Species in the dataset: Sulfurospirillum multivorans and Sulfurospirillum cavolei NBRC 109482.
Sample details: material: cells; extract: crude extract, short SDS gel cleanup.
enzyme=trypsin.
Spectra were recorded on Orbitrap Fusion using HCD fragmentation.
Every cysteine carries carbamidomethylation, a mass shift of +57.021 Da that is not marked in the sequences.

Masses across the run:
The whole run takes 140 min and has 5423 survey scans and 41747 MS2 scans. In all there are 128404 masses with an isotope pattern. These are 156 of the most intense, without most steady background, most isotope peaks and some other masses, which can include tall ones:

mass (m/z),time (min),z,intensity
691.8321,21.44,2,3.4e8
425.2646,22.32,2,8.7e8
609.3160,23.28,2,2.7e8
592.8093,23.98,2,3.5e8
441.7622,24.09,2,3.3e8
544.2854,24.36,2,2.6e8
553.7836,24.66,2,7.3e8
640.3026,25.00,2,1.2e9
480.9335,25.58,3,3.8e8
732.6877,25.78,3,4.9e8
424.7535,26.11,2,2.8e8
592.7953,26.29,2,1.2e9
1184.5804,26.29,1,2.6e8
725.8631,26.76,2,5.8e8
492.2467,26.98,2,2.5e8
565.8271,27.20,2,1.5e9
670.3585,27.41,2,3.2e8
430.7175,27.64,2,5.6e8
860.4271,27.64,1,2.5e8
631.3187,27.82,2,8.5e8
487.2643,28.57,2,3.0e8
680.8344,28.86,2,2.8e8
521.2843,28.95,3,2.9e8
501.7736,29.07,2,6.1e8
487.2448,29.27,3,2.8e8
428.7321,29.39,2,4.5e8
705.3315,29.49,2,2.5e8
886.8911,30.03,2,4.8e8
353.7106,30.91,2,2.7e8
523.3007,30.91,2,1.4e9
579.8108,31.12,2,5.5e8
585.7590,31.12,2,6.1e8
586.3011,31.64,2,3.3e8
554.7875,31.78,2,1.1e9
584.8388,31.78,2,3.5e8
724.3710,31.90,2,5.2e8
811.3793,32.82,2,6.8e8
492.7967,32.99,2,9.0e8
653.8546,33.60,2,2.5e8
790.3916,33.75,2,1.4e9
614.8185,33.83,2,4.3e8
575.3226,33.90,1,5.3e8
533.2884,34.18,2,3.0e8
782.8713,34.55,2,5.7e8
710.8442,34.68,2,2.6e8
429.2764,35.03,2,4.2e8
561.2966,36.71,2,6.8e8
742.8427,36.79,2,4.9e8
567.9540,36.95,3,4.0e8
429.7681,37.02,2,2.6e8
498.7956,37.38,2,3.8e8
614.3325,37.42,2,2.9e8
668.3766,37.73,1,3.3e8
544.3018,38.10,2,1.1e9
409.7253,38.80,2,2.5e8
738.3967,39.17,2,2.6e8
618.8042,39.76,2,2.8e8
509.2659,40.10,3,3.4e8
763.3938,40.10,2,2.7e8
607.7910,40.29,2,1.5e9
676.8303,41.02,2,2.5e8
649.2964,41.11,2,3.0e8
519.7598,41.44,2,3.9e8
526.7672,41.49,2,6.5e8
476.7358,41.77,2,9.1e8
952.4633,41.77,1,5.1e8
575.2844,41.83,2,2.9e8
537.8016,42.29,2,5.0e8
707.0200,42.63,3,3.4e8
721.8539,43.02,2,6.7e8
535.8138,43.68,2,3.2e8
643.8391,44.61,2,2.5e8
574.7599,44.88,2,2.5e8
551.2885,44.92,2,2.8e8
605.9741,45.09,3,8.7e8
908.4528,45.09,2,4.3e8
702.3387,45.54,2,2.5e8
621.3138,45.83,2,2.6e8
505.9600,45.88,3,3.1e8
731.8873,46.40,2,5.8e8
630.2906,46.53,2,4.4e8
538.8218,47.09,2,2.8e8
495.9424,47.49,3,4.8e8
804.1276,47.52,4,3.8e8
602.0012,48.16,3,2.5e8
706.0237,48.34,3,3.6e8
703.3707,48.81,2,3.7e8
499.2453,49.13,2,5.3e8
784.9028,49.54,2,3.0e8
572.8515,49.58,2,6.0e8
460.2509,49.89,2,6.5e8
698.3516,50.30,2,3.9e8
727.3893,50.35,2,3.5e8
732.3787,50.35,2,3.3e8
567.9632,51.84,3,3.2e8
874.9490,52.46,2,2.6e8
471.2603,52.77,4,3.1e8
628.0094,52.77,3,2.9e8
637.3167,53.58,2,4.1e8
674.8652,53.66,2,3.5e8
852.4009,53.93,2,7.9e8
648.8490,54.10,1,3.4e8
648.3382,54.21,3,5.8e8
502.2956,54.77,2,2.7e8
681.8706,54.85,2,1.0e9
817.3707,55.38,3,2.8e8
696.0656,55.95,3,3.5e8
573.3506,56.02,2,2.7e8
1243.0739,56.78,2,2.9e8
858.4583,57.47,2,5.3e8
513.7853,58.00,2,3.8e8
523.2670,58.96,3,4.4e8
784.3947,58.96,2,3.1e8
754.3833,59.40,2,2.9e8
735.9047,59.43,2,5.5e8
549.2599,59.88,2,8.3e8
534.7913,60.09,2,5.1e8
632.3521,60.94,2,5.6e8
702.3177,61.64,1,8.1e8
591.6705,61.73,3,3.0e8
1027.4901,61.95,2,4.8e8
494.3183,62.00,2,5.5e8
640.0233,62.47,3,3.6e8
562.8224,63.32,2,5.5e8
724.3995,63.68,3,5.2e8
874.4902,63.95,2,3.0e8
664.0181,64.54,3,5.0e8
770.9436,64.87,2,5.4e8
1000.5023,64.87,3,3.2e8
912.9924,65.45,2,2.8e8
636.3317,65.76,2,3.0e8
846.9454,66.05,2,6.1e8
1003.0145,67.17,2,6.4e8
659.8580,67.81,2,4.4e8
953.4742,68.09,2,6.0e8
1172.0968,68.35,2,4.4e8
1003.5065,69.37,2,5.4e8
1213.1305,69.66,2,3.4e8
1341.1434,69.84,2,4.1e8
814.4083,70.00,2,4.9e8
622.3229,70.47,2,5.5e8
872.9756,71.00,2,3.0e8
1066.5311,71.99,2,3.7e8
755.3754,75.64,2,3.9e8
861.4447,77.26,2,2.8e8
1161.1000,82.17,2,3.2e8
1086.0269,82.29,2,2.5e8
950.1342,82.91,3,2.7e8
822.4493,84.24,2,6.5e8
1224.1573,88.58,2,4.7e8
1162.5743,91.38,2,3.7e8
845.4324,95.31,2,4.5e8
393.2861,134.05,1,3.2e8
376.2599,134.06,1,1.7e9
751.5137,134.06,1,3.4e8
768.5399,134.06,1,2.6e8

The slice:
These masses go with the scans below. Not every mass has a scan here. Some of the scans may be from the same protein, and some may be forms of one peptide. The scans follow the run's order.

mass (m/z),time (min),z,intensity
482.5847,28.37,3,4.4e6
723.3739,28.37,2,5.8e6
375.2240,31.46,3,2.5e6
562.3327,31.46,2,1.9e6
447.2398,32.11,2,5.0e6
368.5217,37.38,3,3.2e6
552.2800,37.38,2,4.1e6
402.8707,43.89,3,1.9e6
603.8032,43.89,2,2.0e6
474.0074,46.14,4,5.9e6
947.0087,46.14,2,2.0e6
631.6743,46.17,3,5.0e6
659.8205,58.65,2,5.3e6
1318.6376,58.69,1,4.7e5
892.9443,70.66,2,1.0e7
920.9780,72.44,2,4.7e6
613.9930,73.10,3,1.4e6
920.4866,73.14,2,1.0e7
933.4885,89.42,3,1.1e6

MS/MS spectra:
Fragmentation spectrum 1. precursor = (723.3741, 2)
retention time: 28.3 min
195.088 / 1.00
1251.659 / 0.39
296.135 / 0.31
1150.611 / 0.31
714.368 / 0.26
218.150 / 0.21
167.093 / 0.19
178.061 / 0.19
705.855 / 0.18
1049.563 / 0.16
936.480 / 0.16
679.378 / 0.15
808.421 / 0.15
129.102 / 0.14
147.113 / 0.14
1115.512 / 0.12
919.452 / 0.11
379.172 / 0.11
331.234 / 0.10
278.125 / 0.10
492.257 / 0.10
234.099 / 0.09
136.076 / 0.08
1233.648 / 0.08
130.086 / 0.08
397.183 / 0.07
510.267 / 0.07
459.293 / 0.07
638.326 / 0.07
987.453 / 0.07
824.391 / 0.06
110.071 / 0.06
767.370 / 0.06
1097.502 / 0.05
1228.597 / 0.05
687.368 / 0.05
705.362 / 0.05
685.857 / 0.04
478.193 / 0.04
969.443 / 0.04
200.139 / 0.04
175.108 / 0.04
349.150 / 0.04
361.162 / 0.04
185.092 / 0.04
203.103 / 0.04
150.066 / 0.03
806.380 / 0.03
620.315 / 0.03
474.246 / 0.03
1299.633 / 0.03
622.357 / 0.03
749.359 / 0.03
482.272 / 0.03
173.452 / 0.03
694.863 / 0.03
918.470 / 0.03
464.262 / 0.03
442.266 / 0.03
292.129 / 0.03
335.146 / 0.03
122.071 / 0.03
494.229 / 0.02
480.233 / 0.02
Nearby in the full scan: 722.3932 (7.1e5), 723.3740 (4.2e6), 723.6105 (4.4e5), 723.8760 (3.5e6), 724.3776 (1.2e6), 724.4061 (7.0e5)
Interpreted peaks: 147.113 = y1, 218.150 = y2, 331.234 = y3, 459.293 = y4, 622.357 = y5, 679.378 = y6, 808.421 = y7, 936.480 = y8, 1049.563 = y9, 1150.611 = y10, 1251.659 = y11, 694.863 = y12^2, 195.088 = b2, 296.135 = b3, 397.183 = b4, 510.267 = b5, 638.326 = b6, 767.370 = b7, 824.391 = b8, 987.453 = b9, 494.229 = b9^2, 1115.512 = b10, 1228.597 = b11, 1299.633 = b12, 129.102 = y1-18, 130.086 = y1-17, 200.139 = y2-18, 442.266 = y4-17, 918.470 = y8-18, 919.452 = y8-17, 1233.648 = y11-18, 685.857 = y12-18^2, 278.125 = b3-18, 379.172 = b4-18, 492.257 = b5-18, 620.315 = b6-18, 749.359 = b7-18, 806.380 = b8-18, 969.443 = b9-18, 1097.502 = b10-18, 167.093 = a2, 482.272 = a5, 714.368 = parent-18^2, 175.108 = TT-28 internal, 185.092 = TT-18 internal, 203.103 = TT internal, 292.129 = YQ internal, 349.150 = GYQ internal, 478.193 = QEGY internal, 110.071 = imm(H), 136.076 = imm(Y)
Peptide: GHTTLQEGYQIAK - very strong, 99%

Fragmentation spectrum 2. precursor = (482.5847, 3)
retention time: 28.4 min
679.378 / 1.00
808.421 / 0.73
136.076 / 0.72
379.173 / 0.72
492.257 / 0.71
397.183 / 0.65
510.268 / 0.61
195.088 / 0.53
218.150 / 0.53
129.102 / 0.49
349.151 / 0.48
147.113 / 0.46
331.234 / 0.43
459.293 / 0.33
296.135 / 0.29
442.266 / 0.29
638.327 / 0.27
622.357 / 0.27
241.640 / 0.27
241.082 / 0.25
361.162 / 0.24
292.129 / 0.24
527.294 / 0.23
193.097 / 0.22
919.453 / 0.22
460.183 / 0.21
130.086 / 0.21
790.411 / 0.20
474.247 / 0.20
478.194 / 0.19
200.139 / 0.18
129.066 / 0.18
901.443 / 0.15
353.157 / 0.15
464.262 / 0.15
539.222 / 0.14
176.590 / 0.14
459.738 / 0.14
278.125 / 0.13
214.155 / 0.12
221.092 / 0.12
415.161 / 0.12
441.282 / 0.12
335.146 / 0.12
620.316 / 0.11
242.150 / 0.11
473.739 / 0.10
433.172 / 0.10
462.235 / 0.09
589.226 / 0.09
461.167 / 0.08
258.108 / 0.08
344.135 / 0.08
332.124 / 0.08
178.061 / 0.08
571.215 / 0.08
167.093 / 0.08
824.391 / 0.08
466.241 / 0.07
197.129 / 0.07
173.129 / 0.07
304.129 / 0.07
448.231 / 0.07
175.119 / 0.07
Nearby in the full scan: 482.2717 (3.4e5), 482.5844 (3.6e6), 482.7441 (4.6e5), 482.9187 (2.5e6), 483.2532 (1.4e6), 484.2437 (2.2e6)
The same neutral mass as scan 1, in a different charge state and at about the same time. Shared peaks include scan 1's b8, y1, y2, y3, y4, y5, y6 and y7.
Interpreted peaks: 147.113 = y1, 218.150 = y2, 331.234 = y3, 459.293 = y4, 622.357 = y5, 679.378 = y6, 808.421 = y7, 195.088 = b2, 296.135 = b3, 397.183 = b4, 510.268 = b5, 638.327 = b6, 824.391 = b8, 129.102 = y1-18, 130.086 = y1-17, 200.139 = y2-18, 441.282 = y4-18, 442.266 = y4-17, 790.411 = y7-18, 919.453 = y8-17, 459.738 = y8-18^2, 278.125 = b3-18, 379.173 = b4-18, 492.257 = b5-18, 620.316 = b6-18, 167.093 = a2, 193.097 = GY-28 internal, 214.155 = LQ-28 internal, 221.092 = GY internal, 242.150 = LQ internal, 258.108 = QE internal, 292.129 = YQ internal, 349.151 = GYQ internal, 462.235 = GYQI internal, 478.194 = QEGY internal, 136.076 = imm(Y)
Peptide: GHTTLQEGYQIAK - very strong, 99%

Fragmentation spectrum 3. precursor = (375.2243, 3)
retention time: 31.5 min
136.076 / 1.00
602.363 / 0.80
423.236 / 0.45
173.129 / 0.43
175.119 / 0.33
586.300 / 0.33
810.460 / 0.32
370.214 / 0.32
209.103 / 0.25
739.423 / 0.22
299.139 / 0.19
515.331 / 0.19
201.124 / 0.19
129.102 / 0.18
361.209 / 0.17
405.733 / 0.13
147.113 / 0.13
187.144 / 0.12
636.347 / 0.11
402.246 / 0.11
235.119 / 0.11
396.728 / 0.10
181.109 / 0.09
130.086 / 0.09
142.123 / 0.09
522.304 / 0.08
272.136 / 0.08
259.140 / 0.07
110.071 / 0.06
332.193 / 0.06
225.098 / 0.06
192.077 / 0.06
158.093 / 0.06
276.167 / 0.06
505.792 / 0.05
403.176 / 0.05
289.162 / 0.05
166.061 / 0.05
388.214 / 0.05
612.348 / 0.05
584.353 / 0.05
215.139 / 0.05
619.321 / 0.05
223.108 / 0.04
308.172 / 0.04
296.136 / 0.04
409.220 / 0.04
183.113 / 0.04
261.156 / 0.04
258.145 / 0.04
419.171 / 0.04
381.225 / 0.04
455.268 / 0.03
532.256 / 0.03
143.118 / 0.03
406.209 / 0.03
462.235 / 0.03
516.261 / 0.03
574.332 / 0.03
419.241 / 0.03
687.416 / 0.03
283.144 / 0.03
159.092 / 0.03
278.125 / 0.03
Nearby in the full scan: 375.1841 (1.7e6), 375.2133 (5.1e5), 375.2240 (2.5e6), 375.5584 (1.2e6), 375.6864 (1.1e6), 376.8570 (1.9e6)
Interpreted peaks: 175.119 = y1, 289.162 = y2, 402.246 = y3, 515.331 = y4, 602.363 = y5, 739.423 = y6, 370.214 = y6^2, 810.460 = y7, 405.733 = y7^2, 455.268 = y8^2, 505.792 = y9^2, 215.139 = b2, 522.304 = b5, 158.093 = y1-17, 272.136 = y2-17, 584.353 = y5-18, 361.209 = y6-18^2, 396.728 = y7-18^2, 187.144 = a2, 173.129 = TV-28 internal, 181.109 = AH-28 internal, 183.113 = TV-18 internal, 201.124 = TV internal, 209.103 = AH internal, 225.098 = HS internal, 278.125 = AHS-18 internal, 296.136 = AHS internal, 308.172 = VAH internal, 409.220 = TVAH internal, 110.071 = imm(H)
Peptide: ITVAHSLINR - very strong, 99%

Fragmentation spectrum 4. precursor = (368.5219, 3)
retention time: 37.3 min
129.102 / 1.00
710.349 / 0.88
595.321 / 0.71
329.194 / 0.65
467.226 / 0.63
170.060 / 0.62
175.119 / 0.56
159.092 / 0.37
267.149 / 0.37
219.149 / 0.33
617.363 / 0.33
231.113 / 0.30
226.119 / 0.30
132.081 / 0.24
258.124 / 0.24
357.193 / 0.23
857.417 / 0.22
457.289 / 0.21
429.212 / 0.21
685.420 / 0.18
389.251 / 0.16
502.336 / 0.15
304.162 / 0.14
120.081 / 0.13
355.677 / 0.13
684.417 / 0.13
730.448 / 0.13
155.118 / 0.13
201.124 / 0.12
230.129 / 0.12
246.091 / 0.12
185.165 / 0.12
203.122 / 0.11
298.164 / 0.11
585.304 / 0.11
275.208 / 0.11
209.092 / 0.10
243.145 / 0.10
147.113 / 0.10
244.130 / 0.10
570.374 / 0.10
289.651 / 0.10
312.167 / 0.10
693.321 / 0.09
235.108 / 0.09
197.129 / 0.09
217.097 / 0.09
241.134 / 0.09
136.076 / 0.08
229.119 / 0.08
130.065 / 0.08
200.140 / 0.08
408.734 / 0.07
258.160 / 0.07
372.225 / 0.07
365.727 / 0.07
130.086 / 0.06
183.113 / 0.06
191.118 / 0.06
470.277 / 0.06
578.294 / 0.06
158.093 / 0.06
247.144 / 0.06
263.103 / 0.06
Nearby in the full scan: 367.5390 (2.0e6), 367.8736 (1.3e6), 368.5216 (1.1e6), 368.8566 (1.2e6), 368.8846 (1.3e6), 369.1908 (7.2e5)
Interpreted peaks: 175.119 = y1, 304.162 = y2, 467.226 = y3, 595.321 = y4, 298.164 = y4^2, 710.349 = y5, 355.677 = y5^2, 857.417 = y6, 429.212 = y6^2, 247.144 = b2, 158.093 = y1-17, 578.294 = y4-17, 289.651 = y4-17^2, 693.321 = y5-17, 219.149 = a2, 120.081 = imm(F), 136.076 = imm(Y)
Peptide: VFFDKYER - very strong, 99%
Likely interfering peptide: QFVLDLNKK, charge 3, m/z 368.88; its peaks: 147.113 = y1, 275.208 = y2, 389.251 = y3, 502.336 = y4, 617.363 = y5, 730.448 = y6

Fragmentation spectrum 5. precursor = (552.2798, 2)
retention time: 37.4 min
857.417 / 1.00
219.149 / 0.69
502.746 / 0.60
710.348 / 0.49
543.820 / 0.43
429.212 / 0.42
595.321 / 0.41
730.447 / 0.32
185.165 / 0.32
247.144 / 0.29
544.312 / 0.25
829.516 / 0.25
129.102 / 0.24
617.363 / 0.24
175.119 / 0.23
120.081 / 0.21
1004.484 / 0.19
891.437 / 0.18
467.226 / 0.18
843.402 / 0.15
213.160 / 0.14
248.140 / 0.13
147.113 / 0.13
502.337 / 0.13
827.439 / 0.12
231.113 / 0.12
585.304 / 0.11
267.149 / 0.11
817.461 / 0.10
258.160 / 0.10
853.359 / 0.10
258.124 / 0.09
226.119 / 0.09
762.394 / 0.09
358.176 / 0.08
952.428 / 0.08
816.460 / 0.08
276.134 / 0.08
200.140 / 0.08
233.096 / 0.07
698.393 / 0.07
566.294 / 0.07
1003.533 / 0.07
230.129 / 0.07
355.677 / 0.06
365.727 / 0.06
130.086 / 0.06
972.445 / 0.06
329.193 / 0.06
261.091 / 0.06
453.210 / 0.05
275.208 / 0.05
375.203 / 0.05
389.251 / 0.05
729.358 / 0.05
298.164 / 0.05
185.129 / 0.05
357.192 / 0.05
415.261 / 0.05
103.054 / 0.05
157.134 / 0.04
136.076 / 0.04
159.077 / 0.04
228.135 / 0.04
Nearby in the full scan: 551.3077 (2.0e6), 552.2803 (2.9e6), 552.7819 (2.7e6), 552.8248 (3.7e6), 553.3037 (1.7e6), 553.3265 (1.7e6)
The same neutral mass as scan 4, in a different charge state and at about the same time. The peaks in common include scan 4's y1, y3, y4, y4^2, y5, y5^2, y6 and y6^2.
Interpreted peaks: 175.119 = y1, 467.226 = y3, 595.321 = y4, 298.164 = y4^2, 710.348 = y5, 355.677 = y5^2, 857.417 = y6, 429.212 = y6^2, 1004.484 = y7, 502.746 = y7^2, 247.144 = b2, 219.149 = a2, 120.081 = imm(F), 136.076 = imm(Y)
Peptide: VFFDKYER - very strong, 99%

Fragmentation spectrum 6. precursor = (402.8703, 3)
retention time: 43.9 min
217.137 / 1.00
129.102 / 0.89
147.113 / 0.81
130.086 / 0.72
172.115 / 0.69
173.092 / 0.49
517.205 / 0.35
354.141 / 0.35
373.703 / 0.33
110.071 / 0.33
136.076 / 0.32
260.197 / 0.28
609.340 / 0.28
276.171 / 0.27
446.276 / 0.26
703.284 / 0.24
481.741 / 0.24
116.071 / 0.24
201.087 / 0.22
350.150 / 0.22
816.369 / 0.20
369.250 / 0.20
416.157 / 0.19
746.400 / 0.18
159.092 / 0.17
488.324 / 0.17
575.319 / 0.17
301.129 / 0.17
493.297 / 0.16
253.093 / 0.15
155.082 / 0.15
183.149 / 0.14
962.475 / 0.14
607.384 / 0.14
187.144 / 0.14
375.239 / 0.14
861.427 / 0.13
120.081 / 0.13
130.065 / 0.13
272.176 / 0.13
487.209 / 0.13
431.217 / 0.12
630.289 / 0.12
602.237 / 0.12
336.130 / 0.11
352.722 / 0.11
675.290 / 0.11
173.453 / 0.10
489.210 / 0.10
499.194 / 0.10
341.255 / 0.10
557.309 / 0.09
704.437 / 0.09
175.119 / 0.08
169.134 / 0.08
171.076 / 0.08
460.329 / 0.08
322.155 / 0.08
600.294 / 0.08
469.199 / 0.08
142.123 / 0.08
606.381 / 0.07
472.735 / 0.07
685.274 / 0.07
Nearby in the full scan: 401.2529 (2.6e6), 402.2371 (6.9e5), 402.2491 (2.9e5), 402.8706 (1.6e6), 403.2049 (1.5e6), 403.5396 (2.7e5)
Interpreted peaks: 147.113 = y1, 260.197 = y2, 446.276 = y3, 609.340 = y4, 746.400 = y5, 373.703 = y5^2, 861.427 = y6, 431.217 = y6^2, 962.475 = y7, 481.741 = y7^2, 129.102 = y1-18, 130.086 = y1-17, 472.735 = y7-18^2, 217.137 = a2, 336.130 = TDH-18 internal, 354.141 = TDH internal, 416.157 = DHY internal, 487.209 = HYW internal, 517.205 = TDHY internal, 600.294 = HYWI internal, 602.237 = DHYW internal, 110.071 = imm(H), 136.076 = imm(Y), 159.092 = imm(W)
Peptide: MITDHYWIK - very strong, 99%

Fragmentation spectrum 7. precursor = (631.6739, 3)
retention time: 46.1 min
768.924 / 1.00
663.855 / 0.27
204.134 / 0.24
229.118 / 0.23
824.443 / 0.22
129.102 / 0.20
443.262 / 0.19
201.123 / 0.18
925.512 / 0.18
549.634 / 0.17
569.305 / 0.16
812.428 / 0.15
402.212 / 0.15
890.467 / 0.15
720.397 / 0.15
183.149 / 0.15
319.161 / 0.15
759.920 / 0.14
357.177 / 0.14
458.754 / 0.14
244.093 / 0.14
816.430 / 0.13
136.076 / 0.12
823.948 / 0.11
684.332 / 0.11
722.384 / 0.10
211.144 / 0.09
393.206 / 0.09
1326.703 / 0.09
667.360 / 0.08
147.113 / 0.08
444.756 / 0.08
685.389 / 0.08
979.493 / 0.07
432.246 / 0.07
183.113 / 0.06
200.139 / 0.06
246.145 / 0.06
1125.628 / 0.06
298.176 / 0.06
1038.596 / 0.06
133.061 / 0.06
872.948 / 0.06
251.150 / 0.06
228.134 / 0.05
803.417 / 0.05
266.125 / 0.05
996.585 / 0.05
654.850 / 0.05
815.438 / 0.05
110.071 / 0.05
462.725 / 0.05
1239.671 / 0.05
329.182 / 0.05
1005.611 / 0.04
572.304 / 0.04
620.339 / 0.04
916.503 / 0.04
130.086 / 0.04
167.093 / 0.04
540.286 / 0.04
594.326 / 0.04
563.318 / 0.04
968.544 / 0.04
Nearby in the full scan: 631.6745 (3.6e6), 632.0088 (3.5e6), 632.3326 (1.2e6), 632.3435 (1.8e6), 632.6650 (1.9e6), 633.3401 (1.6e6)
Interpreted peaks: 147.113 = y1, 204.134 = y2, 319.161 = y3, 432.246 = y4, 569.305 = y5, 684.332 = y6, 812.428 = y7, 925.512 = y8, 1038.596 = y9, 1125.628 = y10, 563.318 = y10^2, 1239.671 = y11, 620.339 = y11^2, 1326.703 = y12, 663.855 = y12^2, 720.397 = y13^2, 768.924 = y14^2, 890.467 = y16^2, 229.118 = b2, 357.177 = b3, 129.102 = y1-18, 130.086 = y1-17, 654.850 = y12-18^2, 759.920 = y14-18^2, 823.948 = y15-18^2, 824.443 = y15-17^2, 722.384 = b13-18^2, 201.123 = a2, 329.182 = a3, 183.149 = PL-28 internal, 211.144 = PL internal, 244.093 = DQ internal, 298.176 = PLS internal, 110.071 = imm(H)
Peptide: IDQPLSNSIIKDHLDGK - very strong, 99%
Likely interfering peptide: HIIHTSNLYMIEPQAK, charge 3, m/z 632.33; its peaks: 251.150 = b2, 443.262 = y4, 572.304 = y5, 685.389 = y6, 803.417 = b7, 816.430 = y7, 916.503 = b8, 979.493 = y8

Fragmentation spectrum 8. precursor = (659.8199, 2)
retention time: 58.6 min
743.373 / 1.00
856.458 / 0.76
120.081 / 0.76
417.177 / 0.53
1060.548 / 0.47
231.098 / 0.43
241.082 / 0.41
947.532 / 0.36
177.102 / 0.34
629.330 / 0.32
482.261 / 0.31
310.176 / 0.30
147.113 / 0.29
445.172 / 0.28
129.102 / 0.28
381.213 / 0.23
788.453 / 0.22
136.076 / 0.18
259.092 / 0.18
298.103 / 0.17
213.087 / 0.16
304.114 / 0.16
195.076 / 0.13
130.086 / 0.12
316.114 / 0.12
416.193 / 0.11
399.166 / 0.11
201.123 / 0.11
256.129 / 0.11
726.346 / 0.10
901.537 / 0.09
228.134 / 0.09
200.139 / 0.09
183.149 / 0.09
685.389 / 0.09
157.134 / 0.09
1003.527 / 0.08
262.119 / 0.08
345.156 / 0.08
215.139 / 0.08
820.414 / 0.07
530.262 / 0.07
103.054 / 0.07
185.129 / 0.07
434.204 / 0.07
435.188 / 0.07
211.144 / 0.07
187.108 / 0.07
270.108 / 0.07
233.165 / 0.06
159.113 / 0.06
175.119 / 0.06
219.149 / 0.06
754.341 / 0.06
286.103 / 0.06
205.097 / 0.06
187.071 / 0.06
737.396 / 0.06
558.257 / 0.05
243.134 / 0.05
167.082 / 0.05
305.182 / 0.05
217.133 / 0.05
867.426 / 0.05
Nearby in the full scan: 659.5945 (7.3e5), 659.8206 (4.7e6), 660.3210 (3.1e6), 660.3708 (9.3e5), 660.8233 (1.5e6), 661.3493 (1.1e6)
Interpreted peaks: 147.113 = y1, 310.176 = y2, 381.213 = y3, 482.261 = y4, 629.330 = y5, 743.373 = y6, 856.458 = y7, 1003.527 = y8, 1060.548 = y9, 259.092 = b2, 316.114 = b3, 129.102 = y1-18, 130.086 = y1-17, 726.346 = y6-17, 241.082 = b2-18, 298.103 = b3-18, 445.172 = b4-18, 558.257 = b5-18, 231.098 = a2, 177.102 = GF-28 internal, 187.071 = EG internal, 200.139 = IN-28 internal, 205.097 = GF internal, 228.134 = IN internal, 262.119 = NF internal, 434.204 = NFTA internal, 120.081 = imm(F), 136.076 = imm(Y)
Peptide: EEGFINFTAYK - very strong, 99%

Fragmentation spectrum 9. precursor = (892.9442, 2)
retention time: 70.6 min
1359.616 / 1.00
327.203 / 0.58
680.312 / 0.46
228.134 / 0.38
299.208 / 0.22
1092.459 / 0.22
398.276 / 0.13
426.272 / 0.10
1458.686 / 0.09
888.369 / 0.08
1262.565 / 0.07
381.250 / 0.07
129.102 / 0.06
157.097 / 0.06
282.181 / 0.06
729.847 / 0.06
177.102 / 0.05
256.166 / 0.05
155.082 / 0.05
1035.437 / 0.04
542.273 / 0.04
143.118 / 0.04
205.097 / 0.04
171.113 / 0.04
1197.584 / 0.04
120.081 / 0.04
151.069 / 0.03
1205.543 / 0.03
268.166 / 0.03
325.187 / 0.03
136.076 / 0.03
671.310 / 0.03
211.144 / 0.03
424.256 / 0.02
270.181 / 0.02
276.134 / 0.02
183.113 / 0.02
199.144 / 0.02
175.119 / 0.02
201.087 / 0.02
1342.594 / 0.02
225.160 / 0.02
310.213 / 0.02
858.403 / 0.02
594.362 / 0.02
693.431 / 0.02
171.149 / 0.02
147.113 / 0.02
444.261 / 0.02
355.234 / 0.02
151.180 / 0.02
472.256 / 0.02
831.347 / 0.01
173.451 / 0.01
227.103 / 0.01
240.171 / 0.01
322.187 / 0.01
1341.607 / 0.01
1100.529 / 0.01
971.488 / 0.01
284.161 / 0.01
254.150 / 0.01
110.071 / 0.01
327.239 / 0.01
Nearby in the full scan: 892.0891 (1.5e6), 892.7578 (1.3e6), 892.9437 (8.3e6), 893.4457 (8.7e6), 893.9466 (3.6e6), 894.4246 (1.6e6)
Interpreted peaks: 175.119 = y1, 322.187 = y2, 542.273 = y4, 671.310 = y5, 831.347 = y6, 888.369 = y7, 1035.437 = y8, 1092.459 = y9, 1205.543 = y10, 1262.565 = y11, 1359.616 = y12, 680.312 = y12^2, 1458.686 = y13, 729.847 = y13^2, 157.097 = b2, 228.134 = b3, 327.203 = b4, 426.272 = b5, 693.431 = b8, 1341.607 = y12-18, 1342.594 = y12-17, 129.102 = a2, 299.208 = a4, 398.276 = a5, 143.118 = VA-28 internal, 155.082 = PG internal, 171.113 = VA internal, 171.149 = VV-28 internal, 177.102 = GF-28 internal, 199.144 = VV internal, 205.097 = GF internal, 254.150 = VPG internal, 268.166 = PGI internal, 270.181 = VAV internal, 325.187 = PGIG internal, 472.256 = PGIGF internal, 120.081 = imm(F), 136.076 = imm(Y)
Peptide: GVAVVPGIGFGCEGYFR - very strong, 99%

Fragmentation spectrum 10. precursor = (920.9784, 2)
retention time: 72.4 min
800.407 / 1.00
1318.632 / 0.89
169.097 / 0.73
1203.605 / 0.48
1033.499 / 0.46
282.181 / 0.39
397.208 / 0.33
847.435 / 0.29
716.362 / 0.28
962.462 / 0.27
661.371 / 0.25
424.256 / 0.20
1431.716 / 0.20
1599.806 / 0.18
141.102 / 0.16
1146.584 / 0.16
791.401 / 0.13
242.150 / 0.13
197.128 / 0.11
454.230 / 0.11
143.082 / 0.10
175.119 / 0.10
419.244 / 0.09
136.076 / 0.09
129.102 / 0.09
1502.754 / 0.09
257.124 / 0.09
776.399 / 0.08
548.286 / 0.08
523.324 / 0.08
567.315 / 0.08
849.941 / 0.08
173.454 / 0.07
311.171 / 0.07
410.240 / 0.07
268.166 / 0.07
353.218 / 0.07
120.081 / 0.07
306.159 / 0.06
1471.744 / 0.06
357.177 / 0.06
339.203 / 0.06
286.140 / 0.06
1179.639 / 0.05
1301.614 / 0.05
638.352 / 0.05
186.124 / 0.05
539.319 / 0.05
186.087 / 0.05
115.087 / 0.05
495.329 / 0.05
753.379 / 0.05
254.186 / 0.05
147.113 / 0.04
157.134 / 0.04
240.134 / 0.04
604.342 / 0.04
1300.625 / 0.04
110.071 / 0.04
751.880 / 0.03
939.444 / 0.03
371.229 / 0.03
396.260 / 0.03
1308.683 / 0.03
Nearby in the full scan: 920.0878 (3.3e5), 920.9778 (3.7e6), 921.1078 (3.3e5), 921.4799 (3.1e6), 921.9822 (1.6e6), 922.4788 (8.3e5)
Interpreted peaks: 175.119 = y1, 306.159 = y2, 419.244 = y3, 548.286 = y4, 661.371 = y5, 776.399 = y6, 847.435 = y7, 962.462 = y8, 1033.499 = y9, 1146.584 = y10, 1203.605 = y11, 1318.632 = y12, 1431.716 = y13, 716.362 = y13^2, 1502.754 = y14, 751.880 = y14^2, 1599.806 = y15, 800.407 = y15^2, 849.941 = y16^2, 143.082 = b2, 242.150 = b3, 339.203 = b4, 410.240 = b5, 523.324 = b6, 638.352 = b7, 1300.625 = y12-18, 1301.614 = y12-17, 791.401 = y15-18^2, 115.087 = a2, 495.329 = a6, 141.102 = PA-28 internal, 169.097 = PA internal, 197.128 = VP internal, 268.166 = AVP internal, 282.181 = PAL internal, 286.140 = LN(deam)G internal, 357.177 = ALN(deam)G internal, 397.208 = PALN(deam) internal, 454.230 = PALN(deam)G internal, 567.315 = PALN(deam)GL internal
Peptide: AAVPALN(deam)GLADADIEIMR - very strong, 99%

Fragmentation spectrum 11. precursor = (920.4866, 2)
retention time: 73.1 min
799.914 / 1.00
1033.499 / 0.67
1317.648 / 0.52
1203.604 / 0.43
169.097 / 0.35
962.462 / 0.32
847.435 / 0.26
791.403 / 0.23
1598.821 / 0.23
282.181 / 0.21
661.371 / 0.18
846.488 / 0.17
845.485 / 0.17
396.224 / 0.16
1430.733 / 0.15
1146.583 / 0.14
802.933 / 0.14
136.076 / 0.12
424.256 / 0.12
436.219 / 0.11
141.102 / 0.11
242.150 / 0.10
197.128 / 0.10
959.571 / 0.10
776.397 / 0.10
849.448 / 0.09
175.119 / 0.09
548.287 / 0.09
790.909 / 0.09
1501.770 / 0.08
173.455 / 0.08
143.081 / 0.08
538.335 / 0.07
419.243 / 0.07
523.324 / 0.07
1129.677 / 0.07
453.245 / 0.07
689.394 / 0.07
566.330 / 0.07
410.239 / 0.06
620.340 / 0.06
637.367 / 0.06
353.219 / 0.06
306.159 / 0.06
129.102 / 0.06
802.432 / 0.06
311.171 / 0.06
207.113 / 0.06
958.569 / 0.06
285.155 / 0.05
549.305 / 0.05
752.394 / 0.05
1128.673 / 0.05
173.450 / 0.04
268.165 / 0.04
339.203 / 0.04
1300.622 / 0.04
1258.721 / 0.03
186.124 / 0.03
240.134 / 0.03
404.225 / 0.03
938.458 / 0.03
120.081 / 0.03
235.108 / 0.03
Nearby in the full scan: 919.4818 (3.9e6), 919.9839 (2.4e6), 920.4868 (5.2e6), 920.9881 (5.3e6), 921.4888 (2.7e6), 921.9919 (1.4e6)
Compared with scan 10, this peptide measures about 0.98 Da lighter. Recurring here: that scan's y4, y5, y6, y7, y8, y9, y10 and y11. Shifted by that mass: scan 10's b7 to 637.367, y12 to 1317.648, y13 to 1430.733, y14 to 1501.770, y15 to 1598.821.
Interpreted peaks: 175.119 = y1, 306.159 = y2, 419.243 = y3, 548.287 = y4, 661.371 = y5, 776.397 = y6, 847.435 = y7, 962.462 = y8, 1033.499 = y9, 1146.583 = y10, 1203.604 = y11, 1317.648 = y12, 1430.733 = y13, 1501.770 = y14, 1598.821 = y15, 799.914 = y15^2, 849.448 = y16^2, 143.081 = b2, 242.150 = b3, 339.203 = b4, 410.239 = b5, 523.324 = b6, 637.367 = b7, 1300.622 = y12-17, 790.909 = y15-18^2, 791.403 = y15-17^2, 620.340 = b7-17, 141.102 = PA-28 internal, 169.097 = PA internal, 197.128 = VP internal, 268.165 = AVP internal, 282.181 = PAL internal, 285.155 = LNG internal, 396.224 = PALN internal, 453.245 = PALNG internal, 566.330 = PALNGL internal
Peptide: AAVPALNGLADADIEIMR - very strong, 99%

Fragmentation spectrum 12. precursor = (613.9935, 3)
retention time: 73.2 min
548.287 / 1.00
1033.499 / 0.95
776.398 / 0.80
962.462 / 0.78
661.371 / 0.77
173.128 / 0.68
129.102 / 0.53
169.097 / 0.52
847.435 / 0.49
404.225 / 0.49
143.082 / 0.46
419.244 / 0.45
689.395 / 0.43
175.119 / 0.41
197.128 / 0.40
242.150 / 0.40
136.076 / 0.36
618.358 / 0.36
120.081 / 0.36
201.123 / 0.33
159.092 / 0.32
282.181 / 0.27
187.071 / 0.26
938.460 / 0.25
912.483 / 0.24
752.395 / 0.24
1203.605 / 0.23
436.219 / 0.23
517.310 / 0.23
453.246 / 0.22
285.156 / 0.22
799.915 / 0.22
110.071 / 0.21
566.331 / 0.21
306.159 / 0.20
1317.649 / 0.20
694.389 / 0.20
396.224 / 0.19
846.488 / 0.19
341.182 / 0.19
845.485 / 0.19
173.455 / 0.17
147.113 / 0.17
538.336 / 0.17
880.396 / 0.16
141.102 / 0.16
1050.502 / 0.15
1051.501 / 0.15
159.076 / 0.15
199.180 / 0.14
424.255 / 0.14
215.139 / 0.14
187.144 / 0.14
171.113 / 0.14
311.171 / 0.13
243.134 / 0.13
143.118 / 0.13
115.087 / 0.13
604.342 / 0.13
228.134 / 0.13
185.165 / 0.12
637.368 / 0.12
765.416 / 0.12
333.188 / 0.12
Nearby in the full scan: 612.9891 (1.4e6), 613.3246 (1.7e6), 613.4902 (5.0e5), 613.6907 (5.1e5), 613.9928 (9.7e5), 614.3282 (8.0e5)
Same neutral mass as scan 11, in a different charge state and at about the same time. The peaks in common include that scan's y5, y6, y7, y8, y9, y11, y12 and y15^2.
Interpreted peaks: 175.119 = y1, 306.159 = y2, 419.244 = y3, 548.287 = y4, 661.371 = y5, 776.398 = y6, 847.435 = y7, 962.462 = y8, 1033.499 = y9, 1203.605 = y11, 1317.649 = y12, 799.915 = y15^2, 143.082 = b2, 242.150 = b3, 637.368 = b7, 694.389 = b8, 115.087 = a2, 141.102 = PA-28 internal, 143.118 = AV-28 internal, 159.076 = AD-28 internal, 169.097 = PA internal, 171.113 = AV internal, 187.071 = AD internal, 197.128 = VP internal, 215.139 = IE-28 internal, 228.134 = LN internal, 243.134 = IE internal, 282.181 = PAL internal, 285.156 = LNG internal, 396.224 = PALN internal, 453.246 = PALNG internal, 566.331 = PALNGL internal
Peptide: AAVPALNGLADADIEIMR - very strong, 99%

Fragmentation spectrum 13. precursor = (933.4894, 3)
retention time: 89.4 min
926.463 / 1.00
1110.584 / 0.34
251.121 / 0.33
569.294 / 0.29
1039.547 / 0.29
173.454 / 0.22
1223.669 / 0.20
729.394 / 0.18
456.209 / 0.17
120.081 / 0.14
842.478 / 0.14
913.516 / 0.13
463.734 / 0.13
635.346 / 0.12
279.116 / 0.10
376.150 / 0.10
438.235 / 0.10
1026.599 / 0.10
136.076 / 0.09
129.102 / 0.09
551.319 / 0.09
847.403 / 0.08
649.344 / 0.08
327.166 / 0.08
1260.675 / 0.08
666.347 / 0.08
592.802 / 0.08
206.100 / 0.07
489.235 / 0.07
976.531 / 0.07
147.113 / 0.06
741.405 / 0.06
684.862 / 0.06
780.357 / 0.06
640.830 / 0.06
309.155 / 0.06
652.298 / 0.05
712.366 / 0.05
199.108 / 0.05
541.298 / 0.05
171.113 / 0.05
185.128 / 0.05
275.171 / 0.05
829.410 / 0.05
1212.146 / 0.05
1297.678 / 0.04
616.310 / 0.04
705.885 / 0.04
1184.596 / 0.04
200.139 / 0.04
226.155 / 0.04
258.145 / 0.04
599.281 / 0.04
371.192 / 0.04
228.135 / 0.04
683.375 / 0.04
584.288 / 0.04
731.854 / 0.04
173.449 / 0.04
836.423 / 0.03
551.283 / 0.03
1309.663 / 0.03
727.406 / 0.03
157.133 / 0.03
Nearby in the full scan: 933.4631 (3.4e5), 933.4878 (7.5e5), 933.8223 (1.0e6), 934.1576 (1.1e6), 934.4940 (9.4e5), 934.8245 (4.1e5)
Interpreted peaks: 147.113 = y1, 275.171 = y2, 438.235 = y3, 551.319 = y4, 666.347 = y5, 829.410 = y6, 926.463 = y7, 463.734 = y7^2, 1039.547 = y8, 1110.584 = y9, 1223.669 = y10, 976.531 = y16^2, 1212.146 = y20^2, 1260.675 = y21^2, 279.116 = b2, 847.403 = b7, 731.854 = b12^2, 129.102 = y1-18, 258.145 = y2-17, 836.423 = b14-17^2, 251.121 = a2, 157.133 = LA-28 internal, 171.113 = PT-28 internal, 185.128 = LA internal, 199.108 = PT internal, 200.139 = NI-28 internal, 226.155 = PK internal, 228.135 = NI internal, 309.155 = PTQ-18 internal, 327.166 = PTQ internal, 371.192 = QEL internal, 376.150 = PYD internal, 456.209 = PTQE internal, 489.235 = LPYD internal, 569.294 = PTQEL internal, 616.310 = PKEFN internal, 652.298 = PYDLY internal, 729.394 = PKEFNI internal, 780.357 = PYDLYQ internal, 120.081 = imm(F), 136.076 = imm(Y)
Peptide: MFPTQELPKEFNILALPYDLYQK - very strong, 99%

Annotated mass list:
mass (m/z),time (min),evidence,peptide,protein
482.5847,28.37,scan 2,GHTTLQEGYQIAK,DUF1882 domain-containing protein (A0AA86AJV6)
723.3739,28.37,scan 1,GHTTLQEGYQIAK,DUF1882 domain-containing protein (A0AA86AJV6)
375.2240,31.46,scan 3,ITVAHSLINR,DUF1882 domain-containing protein (A0AA86AJV6)
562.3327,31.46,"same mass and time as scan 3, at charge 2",ITVAHSLINR,DUF1882 domain-containing protein (A0AA86AJV6)
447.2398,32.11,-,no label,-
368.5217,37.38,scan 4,VFFDKYER,DUF1882 domain-containing protein (A0AA86AJV6)
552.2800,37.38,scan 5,VFFDKYER,DUF1882 domain-containing protein (A0AA86AJV6)
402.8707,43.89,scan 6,MITDHYWIK,DUF1882 domain-containing protein (A0AA86AJV6)
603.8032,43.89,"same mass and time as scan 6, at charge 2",MITDHYWIK,DUF1882 domain-containing protein (A0AA86AJV6)
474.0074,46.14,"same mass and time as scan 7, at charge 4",IDQPLSNSIIKDHLDGK,DUF1882 domain-containing protein (A0AA86AJV6)
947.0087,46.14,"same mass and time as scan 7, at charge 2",IDQPLSNSIIKDHLDGK,DUF1882 domain-containing protein (A0AA86AJV6)
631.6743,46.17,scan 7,IDQPLSNSIIKDHLDGK,DUF1882 domain-containing protein (A0AA86AJV6)
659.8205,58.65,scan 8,EEGFINFTAYK,DUF1882 domain-containing protein (A0AA86AJV6)
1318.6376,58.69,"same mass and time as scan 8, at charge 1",EEGFINFTAYK,DUF1882 domain-containing protein (A0AA86AJV6)
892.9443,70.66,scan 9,GVAVVPGIGFGCEGYFR,aspC
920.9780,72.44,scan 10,AAVPALN(deam)GLADADIEIMR,aspC
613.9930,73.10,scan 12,AAVPALNGLADADIEIMR,aspC
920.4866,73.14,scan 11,AAVPALNGLADADIEIMR,aspC
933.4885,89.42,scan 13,MFPTQELPKEFNILALPYDLYQK,DUF1882 domain-containing protein (A0AA86AJV6)

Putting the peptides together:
- Scans 1, 2, 3, 4, 5, 6, 7, 8 and 13: 7 peptides of DUF1882 domain-containing protein (SMUL_0752, A0AA86AJV6). These scans cover residues 11-19, 33-67, 96-106, 120-132 and 148-170 of its 180 residues.
- Scans 9, 10, 11 and 12: 2 peptides of Aspartate aminotransferase (aspC, A0AA86ALJ5). These scans cover residues 263-280 and 334-350 of its 375 residues.